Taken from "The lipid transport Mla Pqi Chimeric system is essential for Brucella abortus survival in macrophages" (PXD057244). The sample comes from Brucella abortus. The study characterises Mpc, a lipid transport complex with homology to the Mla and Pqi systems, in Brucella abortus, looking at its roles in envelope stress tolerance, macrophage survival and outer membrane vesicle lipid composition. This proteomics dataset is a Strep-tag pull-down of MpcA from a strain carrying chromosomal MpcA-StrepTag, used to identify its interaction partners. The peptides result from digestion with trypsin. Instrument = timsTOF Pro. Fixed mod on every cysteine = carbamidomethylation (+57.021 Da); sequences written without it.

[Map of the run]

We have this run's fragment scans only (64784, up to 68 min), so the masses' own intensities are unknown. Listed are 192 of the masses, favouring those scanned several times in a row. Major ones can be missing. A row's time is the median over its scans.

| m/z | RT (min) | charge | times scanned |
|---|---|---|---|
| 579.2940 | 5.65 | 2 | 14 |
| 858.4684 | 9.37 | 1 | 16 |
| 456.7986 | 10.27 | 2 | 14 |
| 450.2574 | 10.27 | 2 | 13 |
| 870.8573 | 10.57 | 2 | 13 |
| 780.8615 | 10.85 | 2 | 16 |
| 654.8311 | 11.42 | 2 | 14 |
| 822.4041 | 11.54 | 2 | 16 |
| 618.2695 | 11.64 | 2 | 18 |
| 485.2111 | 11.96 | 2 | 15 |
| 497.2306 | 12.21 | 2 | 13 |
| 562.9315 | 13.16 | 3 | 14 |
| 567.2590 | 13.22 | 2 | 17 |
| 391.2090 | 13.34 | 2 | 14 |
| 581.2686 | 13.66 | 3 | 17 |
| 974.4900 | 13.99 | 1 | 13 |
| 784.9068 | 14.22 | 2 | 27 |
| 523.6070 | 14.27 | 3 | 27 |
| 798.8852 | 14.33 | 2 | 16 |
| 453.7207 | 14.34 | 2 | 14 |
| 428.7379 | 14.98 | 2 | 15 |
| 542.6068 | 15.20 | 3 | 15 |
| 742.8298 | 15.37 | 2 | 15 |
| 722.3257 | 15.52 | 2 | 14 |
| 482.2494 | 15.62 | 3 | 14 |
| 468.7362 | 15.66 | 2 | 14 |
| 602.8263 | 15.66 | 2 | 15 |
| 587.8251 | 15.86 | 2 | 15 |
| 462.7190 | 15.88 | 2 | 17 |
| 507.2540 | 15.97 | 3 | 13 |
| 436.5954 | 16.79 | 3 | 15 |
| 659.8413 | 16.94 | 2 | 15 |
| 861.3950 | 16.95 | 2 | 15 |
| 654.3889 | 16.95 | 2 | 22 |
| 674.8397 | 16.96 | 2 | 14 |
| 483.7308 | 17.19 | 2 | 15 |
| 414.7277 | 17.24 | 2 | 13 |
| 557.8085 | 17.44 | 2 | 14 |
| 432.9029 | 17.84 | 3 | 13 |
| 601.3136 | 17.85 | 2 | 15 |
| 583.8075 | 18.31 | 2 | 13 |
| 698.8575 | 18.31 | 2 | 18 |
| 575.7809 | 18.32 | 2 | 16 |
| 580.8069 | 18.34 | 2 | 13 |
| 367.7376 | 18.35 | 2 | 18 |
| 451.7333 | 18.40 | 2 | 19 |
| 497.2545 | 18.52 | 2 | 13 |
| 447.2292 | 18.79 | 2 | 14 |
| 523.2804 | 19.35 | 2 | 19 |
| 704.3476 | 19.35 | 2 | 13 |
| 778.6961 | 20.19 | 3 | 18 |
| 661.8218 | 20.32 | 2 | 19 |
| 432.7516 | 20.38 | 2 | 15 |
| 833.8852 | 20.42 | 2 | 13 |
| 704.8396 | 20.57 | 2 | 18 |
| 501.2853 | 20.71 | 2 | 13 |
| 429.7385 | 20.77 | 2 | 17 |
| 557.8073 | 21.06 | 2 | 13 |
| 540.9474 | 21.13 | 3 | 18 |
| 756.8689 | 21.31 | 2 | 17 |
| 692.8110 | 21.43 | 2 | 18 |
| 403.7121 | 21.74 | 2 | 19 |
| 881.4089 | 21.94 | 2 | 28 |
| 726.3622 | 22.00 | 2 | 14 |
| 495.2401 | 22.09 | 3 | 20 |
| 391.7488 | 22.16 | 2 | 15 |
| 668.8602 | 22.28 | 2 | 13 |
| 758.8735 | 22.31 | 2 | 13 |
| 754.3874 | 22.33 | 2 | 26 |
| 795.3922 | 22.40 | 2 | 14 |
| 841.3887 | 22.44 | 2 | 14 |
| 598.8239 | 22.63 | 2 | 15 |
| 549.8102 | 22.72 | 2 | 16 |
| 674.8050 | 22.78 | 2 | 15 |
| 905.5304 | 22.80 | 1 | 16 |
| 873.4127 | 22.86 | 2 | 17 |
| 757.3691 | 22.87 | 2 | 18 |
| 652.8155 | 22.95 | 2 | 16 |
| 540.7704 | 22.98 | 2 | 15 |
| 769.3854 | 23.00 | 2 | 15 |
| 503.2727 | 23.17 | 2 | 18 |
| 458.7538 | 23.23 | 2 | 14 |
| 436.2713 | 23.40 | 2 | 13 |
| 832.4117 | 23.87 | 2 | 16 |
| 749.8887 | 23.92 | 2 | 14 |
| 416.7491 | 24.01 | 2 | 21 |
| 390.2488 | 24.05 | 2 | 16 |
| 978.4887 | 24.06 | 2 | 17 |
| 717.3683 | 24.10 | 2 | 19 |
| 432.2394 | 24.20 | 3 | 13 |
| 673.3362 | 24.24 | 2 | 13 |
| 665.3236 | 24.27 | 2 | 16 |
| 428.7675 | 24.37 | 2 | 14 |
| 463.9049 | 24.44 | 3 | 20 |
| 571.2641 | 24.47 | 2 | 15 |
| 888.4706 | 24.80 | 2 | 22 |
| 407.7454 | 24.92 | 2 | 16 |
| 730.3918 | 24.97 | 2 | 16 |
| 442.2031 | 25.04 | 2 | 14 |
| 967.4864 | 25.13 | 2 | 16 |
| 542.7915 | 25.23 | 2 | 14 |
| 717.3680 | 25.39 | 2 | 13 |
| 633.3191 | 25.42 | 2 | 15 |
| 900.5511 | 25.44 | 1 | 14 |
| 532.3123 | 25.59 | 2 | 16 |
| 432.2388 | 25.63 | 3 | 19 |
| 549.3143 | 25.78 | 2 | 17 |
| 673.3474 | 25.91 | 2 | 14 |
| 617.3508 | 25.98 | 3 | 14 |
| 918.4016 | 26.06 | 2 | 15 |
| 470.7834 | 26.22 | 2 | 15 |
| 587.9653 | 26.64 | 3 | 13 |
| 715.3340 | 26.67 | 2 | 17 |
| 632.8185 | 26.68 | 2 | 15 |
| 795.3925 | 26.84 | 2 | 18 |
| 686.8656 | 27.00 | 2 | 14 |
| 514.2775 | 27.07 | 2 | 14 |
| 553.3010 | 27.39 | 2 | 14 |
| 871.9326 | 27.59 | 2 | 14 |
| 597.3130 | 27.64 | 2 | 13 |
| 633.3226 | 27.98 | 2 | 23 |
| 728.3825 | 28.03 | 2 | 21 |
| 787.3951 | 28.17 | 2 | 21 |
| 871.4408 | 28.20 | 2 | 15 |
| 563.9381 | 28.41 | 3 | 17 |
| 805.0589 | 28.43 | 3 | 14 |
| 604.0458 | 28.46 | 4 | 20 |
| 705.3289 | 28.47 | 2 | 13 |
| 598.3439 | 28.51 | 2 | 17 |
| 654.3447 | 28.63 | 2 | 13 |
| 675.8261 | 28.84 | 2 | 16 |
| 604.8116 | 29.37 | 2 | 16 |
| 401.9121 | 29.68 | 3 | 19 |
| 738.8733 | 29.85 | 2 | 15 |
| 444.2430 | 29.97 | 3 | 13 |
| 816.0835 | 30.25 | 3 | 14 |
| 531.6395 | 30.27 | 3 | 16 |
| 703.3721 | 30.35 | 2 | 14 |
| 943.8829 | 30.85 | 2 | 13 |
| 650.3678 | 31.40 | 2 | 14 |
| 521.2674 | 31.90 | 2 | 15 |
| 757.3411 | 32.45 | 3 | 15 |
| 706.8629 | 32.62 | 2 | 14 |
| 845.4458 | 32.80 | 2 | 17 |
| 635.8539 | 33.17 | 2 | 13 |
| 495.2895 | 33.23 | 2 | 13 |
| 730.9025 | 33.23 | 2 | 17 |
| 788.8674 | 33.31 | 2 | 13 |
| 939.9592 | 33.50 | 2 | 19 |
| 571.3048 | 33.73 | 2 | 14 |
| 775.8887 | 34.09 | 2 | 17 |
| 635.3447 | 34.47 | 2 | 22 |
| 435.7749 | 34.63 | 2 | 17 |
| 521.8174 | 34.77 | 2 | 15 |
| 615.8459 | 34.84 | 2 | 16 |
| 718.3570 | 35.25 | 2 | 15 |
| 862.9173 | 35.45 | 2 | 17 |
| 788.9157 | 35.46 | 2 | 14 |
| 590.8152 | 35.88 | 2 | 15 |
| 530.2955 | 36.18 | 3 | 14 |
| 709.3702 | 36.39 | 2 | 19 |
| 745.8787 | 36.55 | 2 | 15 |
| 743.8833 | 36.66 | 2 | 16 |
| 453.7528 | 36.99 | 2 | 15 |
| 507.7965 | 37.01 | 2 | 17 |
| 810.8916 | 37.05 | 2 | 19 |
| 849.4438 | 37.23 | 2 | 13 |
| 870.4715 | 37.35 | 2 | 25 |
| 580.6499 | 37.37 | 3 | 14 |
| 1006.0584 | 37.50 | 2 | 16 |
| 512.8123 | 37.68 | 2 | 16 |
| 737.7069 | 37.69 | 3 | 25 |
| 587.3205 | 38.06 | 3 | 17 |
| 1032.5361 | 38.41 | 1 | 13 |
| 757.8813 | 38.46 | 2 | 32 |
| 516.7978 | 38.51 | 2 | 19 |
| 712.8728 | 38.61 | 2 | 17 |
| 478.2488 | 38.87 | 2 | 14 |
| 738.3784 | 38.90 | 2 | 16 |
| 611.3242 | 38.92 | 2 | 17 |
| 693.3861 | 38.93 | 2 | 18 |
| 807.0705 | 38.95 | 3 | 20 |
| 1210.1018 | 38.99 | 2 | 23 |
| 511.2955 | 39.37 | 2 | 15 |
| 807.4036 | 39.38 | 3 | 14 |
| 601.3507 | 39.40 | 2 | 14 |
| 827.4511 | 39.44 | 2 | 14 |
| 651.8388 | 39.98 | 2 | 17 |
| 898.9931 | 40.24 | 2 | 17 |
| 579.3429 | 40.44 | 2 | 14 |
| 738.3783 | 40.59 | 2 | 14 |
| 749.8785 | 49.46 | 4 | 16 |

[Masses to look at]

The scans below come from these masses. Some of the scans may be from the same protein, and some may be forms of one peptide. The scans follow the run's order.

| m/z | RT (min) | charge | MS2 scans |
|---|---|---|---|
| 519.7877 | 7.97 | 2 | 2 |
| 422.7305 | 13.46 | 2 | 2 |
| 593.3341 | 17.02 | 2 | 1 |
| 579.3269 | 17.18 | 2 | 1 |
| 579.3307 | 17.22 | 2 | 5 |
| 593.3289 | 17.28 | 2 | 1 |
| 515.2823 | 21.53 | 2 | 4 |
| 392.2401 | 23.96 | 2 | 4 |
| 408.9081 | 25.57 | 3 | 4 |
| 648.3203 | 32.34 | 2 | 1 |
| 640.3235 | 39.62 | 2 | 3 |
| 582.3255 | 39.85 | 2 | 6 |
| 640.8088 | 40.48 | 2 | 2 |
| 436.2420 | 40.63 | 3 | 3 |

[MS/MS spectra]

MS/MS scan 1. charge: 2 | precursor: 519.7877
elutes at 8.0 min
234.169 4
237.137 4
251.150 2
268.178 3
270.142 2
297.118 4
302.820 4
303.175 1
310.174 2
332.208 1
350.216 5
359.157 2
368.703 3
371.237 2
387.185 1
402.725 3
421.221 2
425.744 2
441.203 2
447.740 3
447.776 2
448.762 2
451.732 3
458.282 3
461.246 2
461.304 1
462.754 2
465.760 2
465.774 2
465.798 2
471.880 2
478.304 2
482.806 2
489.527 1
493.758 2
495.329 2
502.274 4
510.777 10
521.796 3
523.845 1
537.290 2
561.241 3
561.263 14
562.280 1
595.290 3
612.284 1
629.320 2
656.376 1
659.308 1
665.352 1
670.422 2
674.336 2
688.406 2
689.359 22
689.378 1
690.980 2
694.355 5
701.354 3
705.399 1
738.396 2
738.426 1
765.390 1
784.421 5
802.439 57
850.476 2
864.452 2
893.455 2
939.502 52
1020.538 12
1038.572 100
Ion assignments: 237.137 b2 | 251.150 int. HL | 303.175 y3 | 332.208 b3-H2O | 350.216 b3 | 368.703 b6²⁺ | 387.185 int. KEE | 461.246 y8-H2O²⁺ | 510.777 precursor-H2O²⁺ | 561.263 y5 | 689.359 y6 | 784.421 y7-H2O | 802.439 y7 | 864.452 b8 | 939.502 y8 | 1038.572 precursor
Candidates, best first:
  VHLKEEGAR (99%)

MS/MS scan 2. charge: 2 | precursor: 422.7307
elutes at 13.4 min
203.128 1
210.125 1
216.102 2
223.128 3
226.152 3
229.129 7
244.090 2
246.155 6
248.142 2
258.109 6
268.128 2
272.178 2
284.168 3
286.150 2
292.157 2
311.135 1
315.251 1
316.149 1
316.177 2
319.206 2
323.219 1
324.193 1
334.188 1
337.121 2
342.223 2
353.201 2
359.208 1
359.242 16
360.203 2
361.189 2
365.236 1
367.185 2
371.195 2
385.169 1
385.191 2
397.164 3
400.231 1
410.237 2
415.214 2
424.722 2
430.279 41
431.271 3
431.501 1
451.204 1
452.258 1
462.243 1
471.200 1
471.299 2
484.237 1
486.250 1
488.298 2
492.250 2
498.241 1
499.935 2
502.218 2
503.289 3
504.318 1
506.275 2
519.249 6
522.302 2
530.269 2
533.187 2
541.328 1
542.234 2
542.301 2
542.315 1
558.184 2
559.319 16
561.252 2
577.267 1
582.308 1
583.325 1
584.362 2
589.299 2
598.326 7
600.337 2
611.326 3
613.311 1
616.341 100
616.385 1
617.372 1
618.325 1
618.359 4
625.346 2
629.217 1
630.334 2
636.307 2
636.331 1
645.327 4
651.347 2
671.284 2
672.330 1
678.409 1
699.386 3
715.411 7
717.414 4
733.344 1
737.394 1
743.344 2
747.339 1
Ion assignments: 229.129 y2-NH3 | 246.155 y2 | 258.109 int. GEA | 268.128 b3-H2O | 359.242 y3 | 371.195 int. GEAI | 430.279 y4 | 542.301 y5-NH3 | 559.319 y5 | 598.326 y6-H2O | 616.341 y6 | 715.411 y7
Candidates, best first:
  EVGEAIAR (99%)

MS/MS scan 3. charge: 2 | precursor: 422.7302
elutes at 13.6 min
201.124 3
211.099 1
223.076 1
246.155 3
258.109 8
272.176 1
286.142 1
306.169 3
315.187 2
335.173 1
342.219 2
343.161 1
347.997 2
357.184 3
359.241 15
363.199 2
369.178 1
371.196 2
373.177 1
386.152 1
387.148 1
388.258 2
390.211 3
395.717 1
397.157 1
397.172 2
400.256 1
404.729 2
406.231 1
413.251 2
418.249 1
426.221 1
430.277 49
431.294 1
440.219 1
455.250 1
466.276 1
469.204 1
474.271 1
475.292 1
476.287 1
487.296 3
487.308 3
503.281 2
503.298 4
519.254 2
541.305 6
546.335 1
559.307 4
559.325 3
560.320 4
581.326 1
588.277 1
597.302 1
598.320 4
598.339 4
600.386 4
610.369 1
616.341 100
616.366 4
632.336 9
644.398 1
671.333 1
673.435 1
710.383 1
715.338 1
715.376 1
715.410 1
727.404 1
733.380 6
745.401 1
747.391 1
Same precursor as scan 2 and at about the same time. The peaks in common include that scan's y2, y3, y4, y5, y6 and y7.
Ion assignments: 201.124 a2 | 246.155 y2 | 258.109 int. GEA | 286.142 b3 | 342.219 y3-NH3 | 359.241 y3 | 371.196 int. GEAI | 397.172 b4-H2O | 413.251 y4-NH3 | 430.277 y4 | 541.305 y5-H2O | 559.325 y5 | 616.341 y6 | 715.410 y7
Candidates, best first:
  EVGEAIAR (99%)

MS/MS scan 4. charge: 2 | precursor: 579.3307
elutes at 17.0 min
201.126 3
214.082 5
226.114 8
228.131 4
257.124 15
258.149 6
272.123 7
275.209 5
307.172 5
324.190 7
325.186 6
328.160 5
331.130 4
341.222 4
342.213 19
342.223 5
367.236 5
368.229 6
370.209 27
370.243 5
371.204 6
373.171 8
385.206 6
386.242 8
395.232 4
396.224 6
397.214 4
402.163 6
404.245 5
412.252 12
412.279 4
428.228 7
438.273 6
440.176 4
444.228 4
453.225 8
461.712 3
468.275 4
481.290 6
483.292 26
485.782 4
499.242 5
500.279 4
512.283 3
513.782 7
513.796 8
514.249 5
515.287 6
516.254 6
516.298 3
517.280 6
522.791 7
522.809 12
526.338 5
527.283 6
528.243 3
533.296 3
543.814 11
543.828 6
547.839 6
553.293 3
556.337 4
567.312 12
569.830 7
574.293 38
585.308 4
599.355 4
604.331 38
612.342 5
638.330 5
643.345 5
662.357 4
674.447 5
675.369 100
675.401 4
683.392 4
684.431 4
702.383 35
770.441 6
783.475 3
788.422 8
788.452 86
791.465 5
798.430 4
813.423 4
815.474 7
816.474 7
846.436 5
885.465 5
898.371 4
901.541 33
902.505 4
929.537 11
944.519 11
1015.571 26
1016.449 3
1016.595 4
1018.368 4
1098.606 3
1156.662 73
Ion assignments: 257.124 b3 | 272.123 int. AAE | 275.209 y2 | 341.222 int. NIL | 342.213 a4 | 370.209 b4 | 385.206 int. LAAE | 386.242 y3-H2O | 404.245 y3 | 483.292 b5 | 515.287 y4-H2O | 533.296 y4 | 543.814 y10²⁺ | 604.331 y5 | 675.369 y6 | 770.441 y7-H2O | 788.452 y7 | 901.541 y8 | 1015.571 y9
Candidates, best first:
  AANILAAEEKK (99%)

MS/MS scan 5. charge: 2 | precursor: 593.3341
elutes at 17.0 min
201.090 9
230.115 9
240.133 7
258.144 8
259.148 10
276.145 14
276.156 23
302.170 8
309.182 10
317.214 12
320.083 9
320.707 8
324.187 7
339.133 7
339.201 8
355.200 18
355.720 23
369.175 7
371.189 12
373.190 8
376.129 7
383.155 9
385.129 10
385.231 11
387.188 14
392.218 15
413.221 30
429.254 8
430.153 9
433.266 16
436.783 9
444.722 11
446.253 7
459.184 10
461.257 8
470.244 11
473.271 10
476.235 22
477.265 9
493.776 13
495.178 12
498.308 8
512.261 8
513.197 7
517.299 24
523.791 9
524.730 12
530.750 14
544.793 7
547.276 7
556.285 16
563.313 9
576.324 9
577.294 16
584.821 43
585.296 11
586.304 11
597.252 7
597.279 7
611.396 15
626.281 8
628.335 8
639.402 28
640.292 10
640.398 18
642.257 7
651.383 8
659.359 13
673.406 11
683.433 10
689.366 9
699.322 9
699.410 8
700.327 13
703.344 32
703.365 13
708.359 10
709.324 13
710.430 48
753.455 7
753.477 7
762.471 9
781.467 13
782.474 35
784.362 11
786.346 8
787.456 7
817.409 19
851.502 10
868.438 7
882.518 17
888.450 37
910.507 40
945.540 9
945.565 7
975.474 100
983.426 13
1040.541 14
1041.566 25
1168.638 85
Ion assignments: 258.144 y2-H2O | 276.156 y2 | 355.720 b7²⁺ | 385.231 a4 | 387.188 y3-H2O | 413.221 b4 | 476.235 y4 | 547.276 y5 | 584.821 precursor-NH3²⁺ | 611.396 a6 | 639.402 b6 | 710.430 b7 | 753.477 a8 | 781.467 b8 | 882.518 a9 | 910.507 b9
Candidates, best first:
  RAANILAAEEK (99%)

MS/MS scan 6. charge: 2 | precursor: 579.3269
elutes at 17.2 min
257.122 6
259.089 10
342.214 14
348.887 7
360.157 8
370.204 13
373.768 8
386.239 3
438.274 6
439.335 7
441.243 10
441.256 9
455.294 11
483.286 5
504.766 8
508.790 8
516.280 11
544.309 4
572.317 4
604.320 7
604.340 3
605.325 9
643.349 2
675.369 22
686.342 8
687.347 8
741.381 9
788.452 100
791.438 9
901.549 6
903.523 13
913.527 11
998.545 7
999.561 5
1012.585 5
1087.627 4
Same precursor as scan 4 and at about the same time. Recurring here: scan 4's b3, b4, b5, y5, y6, y7 and y8.
Ion assignments: 257.122 b3 | 342.214 a4 | 370.204 b4 | 386.239 y3-H2O | 483.286 b5 | 604.340 y5 | 675.369 y6 | 788.452 y7 | 901.549 y8 | 998.545 y9-NH3
Candidates, best first:
  AANILAAEEKK (90%)

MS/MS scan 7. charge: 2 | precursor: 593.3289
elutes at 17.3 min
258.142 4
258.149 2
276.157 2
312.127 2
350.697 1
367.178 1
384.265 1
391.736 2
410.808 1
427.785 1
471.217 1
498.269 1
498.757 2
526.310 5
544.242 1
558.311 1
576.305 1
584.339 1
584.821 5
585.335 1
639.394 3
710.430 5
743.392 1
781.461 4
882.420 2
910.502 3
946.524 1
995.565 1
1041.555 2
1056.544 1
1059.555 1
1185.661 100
The same precursor as scan 5 and at about the same time. Recurring here: that scan's b6, b7, b8, b9 and y2.
Ion assignments: 258.142 y2-H2O | 276.157 y2 | 526.310 b5 | 584.339 precursor-H2O²⁺ | 584.821 precursor-NH3²⁺ | 639.394 b6 | 710.430 b7 | 781.461 b8 | 910.502 b9 | 1185.661 precursor
Candidates, best first:
  RAANILAAEEK (90%)

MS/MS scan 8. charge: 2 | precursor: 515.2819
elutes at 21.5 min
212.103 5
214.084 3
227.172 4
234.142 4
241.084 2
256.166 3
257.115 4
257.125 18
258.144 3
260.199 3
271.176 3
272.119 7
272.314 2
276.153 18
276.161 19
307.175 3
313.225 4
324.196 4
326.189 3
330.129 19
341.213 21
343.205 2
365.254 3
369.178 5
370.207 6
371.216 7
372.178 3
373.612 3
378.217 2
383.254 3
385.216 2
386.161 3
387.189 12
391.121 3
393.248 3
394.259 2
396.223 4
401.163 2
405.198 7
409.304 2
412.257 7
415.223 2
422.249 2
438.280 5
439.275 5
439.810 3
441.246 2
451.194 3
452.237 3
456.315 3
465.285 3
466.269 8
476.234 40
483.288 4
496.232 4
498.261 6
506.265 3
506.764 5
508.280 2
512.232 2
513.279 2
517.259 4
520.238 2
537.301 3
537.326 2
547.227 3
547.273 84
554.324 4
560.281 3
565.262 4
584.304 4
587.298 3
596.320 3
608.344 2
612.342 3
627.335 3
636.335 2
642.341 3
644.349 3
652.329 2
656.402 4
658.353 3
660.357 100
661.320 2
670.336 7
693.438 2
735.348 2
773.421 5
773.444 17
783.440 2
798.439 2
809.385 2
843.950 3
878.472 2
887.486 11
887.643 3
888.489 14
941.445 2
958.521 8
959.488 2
Relative to scan 6, this peptide measures about 128.09 Da lighter. The peaks in common include that scan's b3, b4 and b5. Shifted by that mass: that scan's y6 to 547.273 (y5 here), y7 to 660.357 (y6 here), y8 to 773.444 (y7 here).
Ion assignments: 256.166 int. LAA | 257.125 b3 | 258.144 y2-H2O | 276.153 y2 | 330.129 int. AEE | 370.207 b4 | 378.217 y7-H2O²⁺ | 387.189 y3-H2O | 405.198 y3 | 412.257 int. ANIL | 465.285 b5-H2O | 466.269 b5-NH3 | 476.234 y4 | 483.288 b5 | 506.764 precursor-NH3²⁺ | 537.301 b6-NH3 | 547.273 y5 | 554.324 b6 | 608.344 b7-NH3 | 642.341 y6-H2O | 660.357 y6 | 773.444 y7 | 887.486 y8 | 958.521 y9
Candidates, best first:
  AANILAAEEK (99%)

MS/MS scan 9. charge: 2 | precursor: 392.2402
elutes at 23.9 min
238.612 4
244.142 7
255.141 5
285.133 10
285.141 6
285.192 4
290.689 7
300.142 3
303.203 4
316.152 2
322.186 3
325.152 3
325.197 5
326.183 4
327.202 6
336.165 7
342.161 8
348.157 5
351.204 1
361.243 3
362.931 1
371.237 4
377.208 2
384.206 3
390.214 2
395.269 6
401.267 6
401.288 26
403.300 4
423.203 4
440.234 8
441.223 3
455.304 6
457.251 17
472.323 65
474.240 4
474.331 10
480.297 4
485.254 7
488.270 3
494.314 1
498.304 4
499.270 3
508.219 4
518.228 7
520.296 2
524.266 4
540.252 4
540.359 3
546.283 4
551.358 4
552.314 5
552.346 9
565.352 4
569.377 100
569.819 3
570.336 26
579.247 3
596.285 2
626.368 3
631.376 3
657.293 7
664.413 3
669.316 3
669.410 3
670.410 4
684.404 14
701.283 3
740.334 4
Ion assignments: 285.192 y5²⁺ | 401.288 y3 | 455.304 y4-NH3 | 472.323 y4 | 552.346 y5-NH3 | 569.377 y5 | 684.404 y6
Candidates, best first:
  VDPALLR (95%)

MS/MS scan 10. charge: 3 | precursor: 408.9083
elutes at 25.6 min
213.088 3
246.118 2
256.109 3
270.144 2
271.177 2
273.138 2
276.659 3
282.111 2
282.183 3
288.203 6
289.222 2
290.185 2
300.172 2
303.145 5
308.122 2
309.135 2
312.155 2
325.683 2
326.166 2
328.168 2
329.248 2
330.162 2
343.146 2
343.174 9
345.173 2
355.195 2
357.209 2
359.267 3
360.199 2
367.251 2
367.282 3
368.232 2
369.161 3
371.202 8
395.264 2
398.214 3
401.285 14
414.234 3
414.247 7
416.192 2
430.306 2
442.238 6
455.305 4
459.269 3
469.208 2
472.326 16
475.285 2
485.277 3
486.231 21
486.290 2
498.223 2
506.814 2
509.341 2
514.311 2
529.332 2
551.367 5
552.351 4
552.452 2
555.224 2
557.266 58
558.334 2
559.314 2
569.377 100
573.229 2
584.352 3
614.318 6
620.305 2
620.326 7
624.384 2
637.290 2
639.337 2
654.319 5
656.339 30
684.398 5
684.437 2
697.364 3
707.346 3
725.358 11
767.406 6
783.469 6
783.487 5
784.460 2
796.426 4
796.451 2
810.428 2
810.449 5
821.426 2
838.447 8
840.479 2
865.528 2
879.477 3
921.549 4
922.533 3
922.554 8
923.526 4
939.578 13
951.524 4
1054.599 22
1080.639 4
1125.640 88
Compared with scan 9, the neutral mass is about 441.24 Da heavier. Recurring here: that scan's y3, y4, y5 and y6.
Ion assignments: 213.088 int. DP | 271.177 y2-NH3 | 282.183 int. PAL | 288.203 y2 | 312.155 int. VDP | 343.174 int. ADR | 371.202 int. DRV | 395.264 int. PALL | 401.285 y3 | 414.247 a4 | 442.238 b4 | 455.305 y4-NH3 | 472.326 y4 | 486.231 int. DRVD | 552.351 y5-NH3 | 569.377 y5 | 656.339 b6 | 684.398 y6 | 783.469 y7 | 921.549 y8-H2O | 922.554 y8-NH3 | 939.578 y8 | 1054.599 y9 | 1125.640 y10
Candidates, best first:
  VADRVDPALLR (99%)

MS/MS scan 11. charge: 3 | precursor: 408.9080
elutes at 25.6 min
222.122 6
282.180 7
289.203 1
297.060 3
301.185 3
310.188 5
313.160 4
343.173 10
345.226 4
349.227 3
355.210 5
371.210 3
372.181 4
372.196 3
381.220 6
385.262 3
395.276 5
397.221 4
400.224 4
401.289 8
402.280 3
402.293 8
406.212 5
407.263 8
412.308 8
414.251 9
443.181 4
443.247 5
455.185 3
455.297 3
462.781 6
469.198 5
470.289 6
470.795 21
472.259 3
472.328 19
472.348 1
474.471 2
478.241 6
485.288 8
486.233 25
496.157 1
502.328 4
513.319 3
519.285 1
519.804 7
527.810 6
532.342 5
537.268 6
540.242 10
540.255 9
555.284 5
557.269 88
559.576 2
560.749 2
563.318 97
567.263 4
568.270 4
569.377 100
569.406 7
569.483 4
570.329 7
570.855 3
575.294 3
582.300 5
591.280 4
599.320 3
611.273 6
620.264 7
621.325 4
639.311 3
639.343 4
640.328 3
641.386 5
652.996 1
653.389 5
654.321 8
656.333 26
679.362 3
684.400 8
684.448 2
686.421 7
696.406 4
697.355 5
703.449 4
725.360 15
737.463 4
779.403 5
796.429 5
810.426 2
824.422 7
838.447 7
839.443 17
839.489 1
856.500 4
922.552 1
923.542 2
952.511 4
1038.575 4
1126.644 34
Same precursor as scan 10 and at about the same time. Shared peaks include scan 10's b6, y3, y4, y5 and y6.
Ion assignments: 282.180 int. PAL | 343.173 int. ADR | 401.289 y3 | 455.297 y4-NH3 | 470.289 y8²⁺ | 472.328 y4 | 519.285 y9-NH3²⁺ | 527.810 y9²⁺ | 563.318 y10²⁺ | 569.377 y5 | 639.311 b6-NH3 | 656.333 b6 | 684.400 y6 | 796.429 a8 | 824.422 b8 | 922.552 y8-NH3
Candidates, best first:
  VADRVDPALLR (99%)

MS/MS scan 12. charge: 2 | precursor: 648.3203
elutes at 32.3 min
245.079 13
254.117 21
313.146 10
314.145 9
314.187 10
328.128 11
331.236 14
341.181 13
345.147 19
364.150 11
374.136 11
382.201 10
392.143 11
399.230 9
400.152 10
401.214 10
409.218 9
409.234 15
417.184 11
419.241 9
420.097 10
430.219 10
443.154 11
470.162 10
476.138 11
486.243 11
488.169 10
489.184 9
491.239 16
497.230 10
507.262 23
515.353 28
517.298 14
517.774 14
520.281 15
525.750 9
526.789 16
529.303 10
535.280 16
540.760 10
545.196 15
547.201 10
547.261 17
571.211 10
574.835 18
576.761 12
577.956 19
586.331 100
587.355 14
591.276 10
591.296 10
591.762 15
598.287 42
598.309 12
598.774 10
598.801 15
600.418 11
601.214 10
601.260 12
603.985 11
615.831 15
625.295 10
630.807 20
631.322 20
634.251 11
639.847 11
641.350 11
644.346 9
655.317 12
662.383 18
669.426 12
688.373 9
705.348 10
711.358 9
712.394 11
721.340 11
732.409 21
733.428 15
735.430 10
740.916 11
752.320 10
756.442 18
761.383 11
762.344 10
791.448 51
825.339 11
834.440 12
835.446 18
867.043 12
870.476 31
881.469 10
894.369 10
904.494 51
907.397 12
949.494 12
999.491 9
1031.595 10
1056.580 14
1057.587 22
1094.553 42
Ion assignments: 245.079 b2 | 331.236 y3 | 364.150 a3 | 374.136 b3-H2O | 392.143 b3 | 488.169 b4-H2O | 515.353 y5 | 517.774 y10-NH3²⁺ | 545.196 b5-H2O | 634.251 b6 | 662.383 y6 | 669.426 y7-CH4SO | 733.428 y7 | 894.369 b8 | 904.494 y9
Candidates, best first:
  EDFNGAM(ox)LALAK (99%)

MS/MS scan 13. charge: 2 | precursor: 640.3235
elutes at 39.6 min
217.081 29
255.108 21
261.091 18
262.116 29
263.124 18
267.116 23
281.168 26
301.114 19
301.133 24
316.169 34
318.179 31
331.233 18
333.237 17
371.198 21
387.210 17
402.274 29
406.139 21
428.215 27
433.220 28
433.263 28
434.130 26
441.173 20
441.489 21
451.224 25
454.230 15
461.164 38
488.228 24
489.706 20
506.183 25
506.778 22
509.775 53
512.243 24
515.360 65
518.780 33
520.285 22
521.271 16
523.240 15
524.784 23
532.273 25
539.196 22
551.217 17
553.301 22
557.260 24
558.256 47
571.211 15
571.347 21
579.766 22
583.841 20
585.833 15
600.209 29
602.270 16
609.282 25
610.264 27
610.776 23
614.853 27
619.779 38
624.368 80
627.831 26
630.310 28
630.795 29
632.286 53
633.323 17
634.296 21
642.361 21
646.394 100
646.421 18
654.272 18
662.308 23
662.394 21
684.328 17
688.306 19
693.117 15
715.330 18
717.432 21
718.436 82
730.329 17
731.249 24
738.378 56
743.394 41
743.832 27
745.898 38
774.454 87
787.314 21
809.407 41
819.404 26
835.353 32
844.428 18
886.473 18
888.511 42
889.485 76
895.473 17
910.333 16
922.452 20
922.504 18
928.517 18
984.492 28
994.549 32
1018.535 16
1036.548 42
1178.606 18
Against scan 12, the neutral mass is about 15.99 Da lighter. The peaks in common include scan 12's y3 and y5. Moved by the same mass: that scan's y6 to 646.394, y7 to 717.432, y9 to 888.511.
Ion assignments: 217.081 a2 | 331.233 y3 | 402.274 y4 | 506.183 b4 | 509.775 y10-NH3²⁺ | 515.360 y5 | 646.394 y6 | 717.432 y7 | 774.454 y8 | 888.511 y9 | 1018.535 y10-NH3
Candidates, best first:
  EDFNGAMLALAK (99%)

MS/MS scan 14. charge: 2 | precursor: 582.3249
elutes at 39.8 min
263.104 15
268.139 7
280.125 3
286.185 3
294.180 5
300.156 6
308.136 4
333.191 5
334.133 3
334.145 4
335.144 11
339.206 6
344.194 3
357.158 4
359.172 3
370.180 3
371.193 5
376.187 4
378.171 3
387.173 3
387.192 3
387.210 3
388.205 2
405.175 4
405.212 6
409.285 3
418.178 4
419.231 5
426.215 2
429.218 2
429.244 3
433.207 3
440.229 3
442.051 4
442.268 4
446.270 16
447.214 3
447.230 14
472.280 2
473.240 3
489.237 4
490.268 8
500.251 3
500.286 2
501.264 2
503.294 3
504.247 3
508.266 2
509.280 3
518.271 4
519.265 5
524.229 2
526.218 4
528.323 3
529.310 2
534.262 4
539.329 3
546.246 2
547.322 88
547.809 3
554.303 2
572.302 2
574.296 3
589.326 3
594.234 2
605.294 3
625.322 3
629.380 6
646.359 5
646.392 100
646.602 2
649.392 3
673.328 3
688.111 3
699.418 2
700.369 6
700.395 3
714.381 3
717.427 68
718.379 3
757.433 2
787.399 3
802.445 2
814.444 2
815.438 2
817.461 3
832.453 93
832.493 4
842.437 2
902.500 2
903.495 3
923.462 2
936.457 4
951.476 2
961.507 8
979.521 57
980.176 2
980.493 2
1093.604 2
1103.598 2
Ion assignments: 263.104 int. FD | 333.191 y3 | 376.187 int. LFD | 387.192 int. DAVT | 419.231 a4 | 429.218 b4-H2O | 429.244 y4-NH3 | 433.207 int. FDAV | 446.270 y4 | 447.230 b4 | 490.268 y9²⁺ | 500.251 b5-H2O | 518.271 b5 | 529.310 y5-H2O | 547.322 y5 | 646.392 y6 | 699.418 y7-H2O | 700.369 b7-H2O | 700.395 y7-NH3 | 717.427 y7 | 718.379 b7 | 814.444 y8-H2O | 815.438 y8-NH3 | 832.453 y8 | 902.500 b9 | 961.507 y9-H2O | 979.521 y9
Candidates, best first:
  ALFDAVTLASR (99%)

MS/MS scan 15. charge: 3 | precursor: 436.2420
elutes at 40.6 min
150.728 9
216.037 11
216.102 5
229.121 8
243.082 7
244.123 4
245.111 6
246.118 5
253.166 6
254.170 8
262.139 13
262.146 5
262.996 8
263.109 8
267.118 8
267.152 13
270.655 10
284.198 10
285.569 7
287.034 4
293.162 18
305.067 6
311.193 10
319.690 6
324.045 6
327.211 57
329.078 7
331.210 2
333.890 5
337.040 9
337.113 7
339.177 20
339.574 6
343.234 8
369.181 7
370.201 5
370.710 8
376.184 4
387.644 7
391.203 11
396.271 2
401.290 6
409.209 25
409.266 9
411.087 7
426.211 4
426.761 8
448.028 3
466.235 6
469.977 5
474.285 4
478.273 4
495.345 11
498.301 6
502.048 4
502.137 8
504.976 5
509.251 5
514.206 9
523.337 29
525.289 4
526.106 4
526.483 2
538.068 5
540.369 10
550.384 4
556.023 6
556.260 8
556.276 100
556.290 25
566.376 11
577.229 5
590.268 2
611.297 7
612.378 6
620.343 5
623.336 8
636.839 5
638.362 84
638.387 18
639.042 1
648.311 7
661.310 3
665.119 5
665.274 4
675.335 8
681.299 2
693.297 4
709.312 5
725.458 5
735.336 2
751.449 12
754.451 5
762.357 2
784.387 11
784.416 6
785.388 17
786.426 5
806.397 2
Ion assignments: 245.111 y2-NH3 | 253.166 b2-NH3 | 262.139 y2 | 319.690 b6²⁺ | 327.211 b3 | 376.184 int. DIF | 391.203 y3-H2O | 409.209 y3 | 523.337 b5 | 556.276 y4 | 620.343 b6-H2O | 638.362 b6 | 751.449 b7 | 784.387 y6
Candidates, best first:
  LRGPVDIFFDK (99%)

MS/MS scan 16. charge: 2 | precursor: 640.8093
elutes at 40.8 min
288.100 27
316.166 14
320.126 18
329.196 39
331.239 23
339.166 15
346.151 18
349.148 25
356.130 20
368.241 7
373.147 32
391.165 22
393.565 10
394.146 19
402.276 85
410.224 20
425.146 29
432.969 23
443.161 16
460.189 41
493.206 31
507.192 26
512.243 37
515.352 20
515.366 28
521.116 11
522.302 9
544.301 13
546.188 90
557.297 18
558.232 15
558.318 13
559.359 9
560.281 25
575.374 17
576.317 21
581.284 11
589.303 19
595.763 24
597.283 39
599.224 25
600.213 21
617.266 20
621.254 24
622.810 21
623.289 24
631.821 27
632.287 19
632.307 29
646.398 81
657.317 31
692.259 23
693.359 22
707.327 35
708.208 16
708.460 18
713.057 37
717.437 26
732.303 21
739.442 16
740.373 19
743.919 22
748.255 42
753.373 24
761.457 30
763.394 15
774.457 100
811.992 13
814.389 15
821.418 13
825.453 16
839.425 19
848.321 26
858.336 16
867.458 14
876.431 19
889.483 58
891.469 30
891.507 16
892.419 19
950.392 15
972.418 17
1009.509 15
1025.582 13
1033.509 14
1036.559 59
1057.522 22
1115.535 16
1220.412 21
Relative to scan 13, this peptide measures about 0.97 Da heavier. The peaks in common include scan 13's y3, y4, y5, y6, y7 and y8. Shifted by that mass: scan 13's y9 to 889.483.
Ion assignments: 320.126 int. FN(deam)G | 331.239 y3 | 391.165 int. FN(deam)GA | 402.276 y4 | 515.352 y5 | 546.188 b5-H2O | 632.307 precursor-NH3²⁺ | 646.398 y6 | 717.437 y7 | 748.255 b7-H2O | 774.457 y8 | 889.483 y9 | 950.392 b9 | 1036.559 y10
Candidates, best first:
  EDFN(deam)GAMLALAK (90%)

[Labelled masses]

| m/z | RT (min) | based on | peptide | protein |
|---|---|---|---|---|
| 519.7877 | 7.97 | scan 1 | VHLKEEGAR | glyS |
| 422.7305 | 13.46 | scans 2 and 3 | EVGEAIAR | glyS |
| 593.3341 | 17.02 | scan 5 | RAANILAAEEK | glyS |
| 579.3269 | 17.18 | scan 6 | AANILAAEEKK | glyS |
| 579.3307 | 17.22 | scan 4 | AANILAAEEKK | glyS |
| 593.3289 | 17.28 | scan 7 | RAANILAAEEK | glyS |
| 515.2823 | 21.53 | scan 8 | AANILAAEEK | glyS |
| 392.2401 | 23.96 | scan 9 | VDPALLR | glyS |
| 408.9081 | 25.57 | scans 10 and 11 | VADRVDPALLR | glyS |
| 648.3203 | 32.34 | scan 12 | EDFNGAM(ox)LALAK | glyS |
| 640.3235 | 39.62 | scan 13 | EDFNGAMLALAK | glyS |
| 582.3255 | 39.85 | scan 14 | ALFDAVTLASR | glyS |
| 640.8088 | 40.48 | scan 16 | EDFN(deam)GAMLALAK | glyS |
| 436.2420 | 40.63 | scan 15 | LRGPVDIFFDK | glyS |

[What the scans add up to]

- Scans 1, 2, 3, 4, 5, 6, 7, 8, 9, 10, 11, 12, 13, 14, 15 and 16: 10 peptides of Glycine--tRNA ligase beta subunit (glyS, Q57EW1). These scans cover residues 618-626, 669-680, 684-694 and 700-741 of its 777 residues.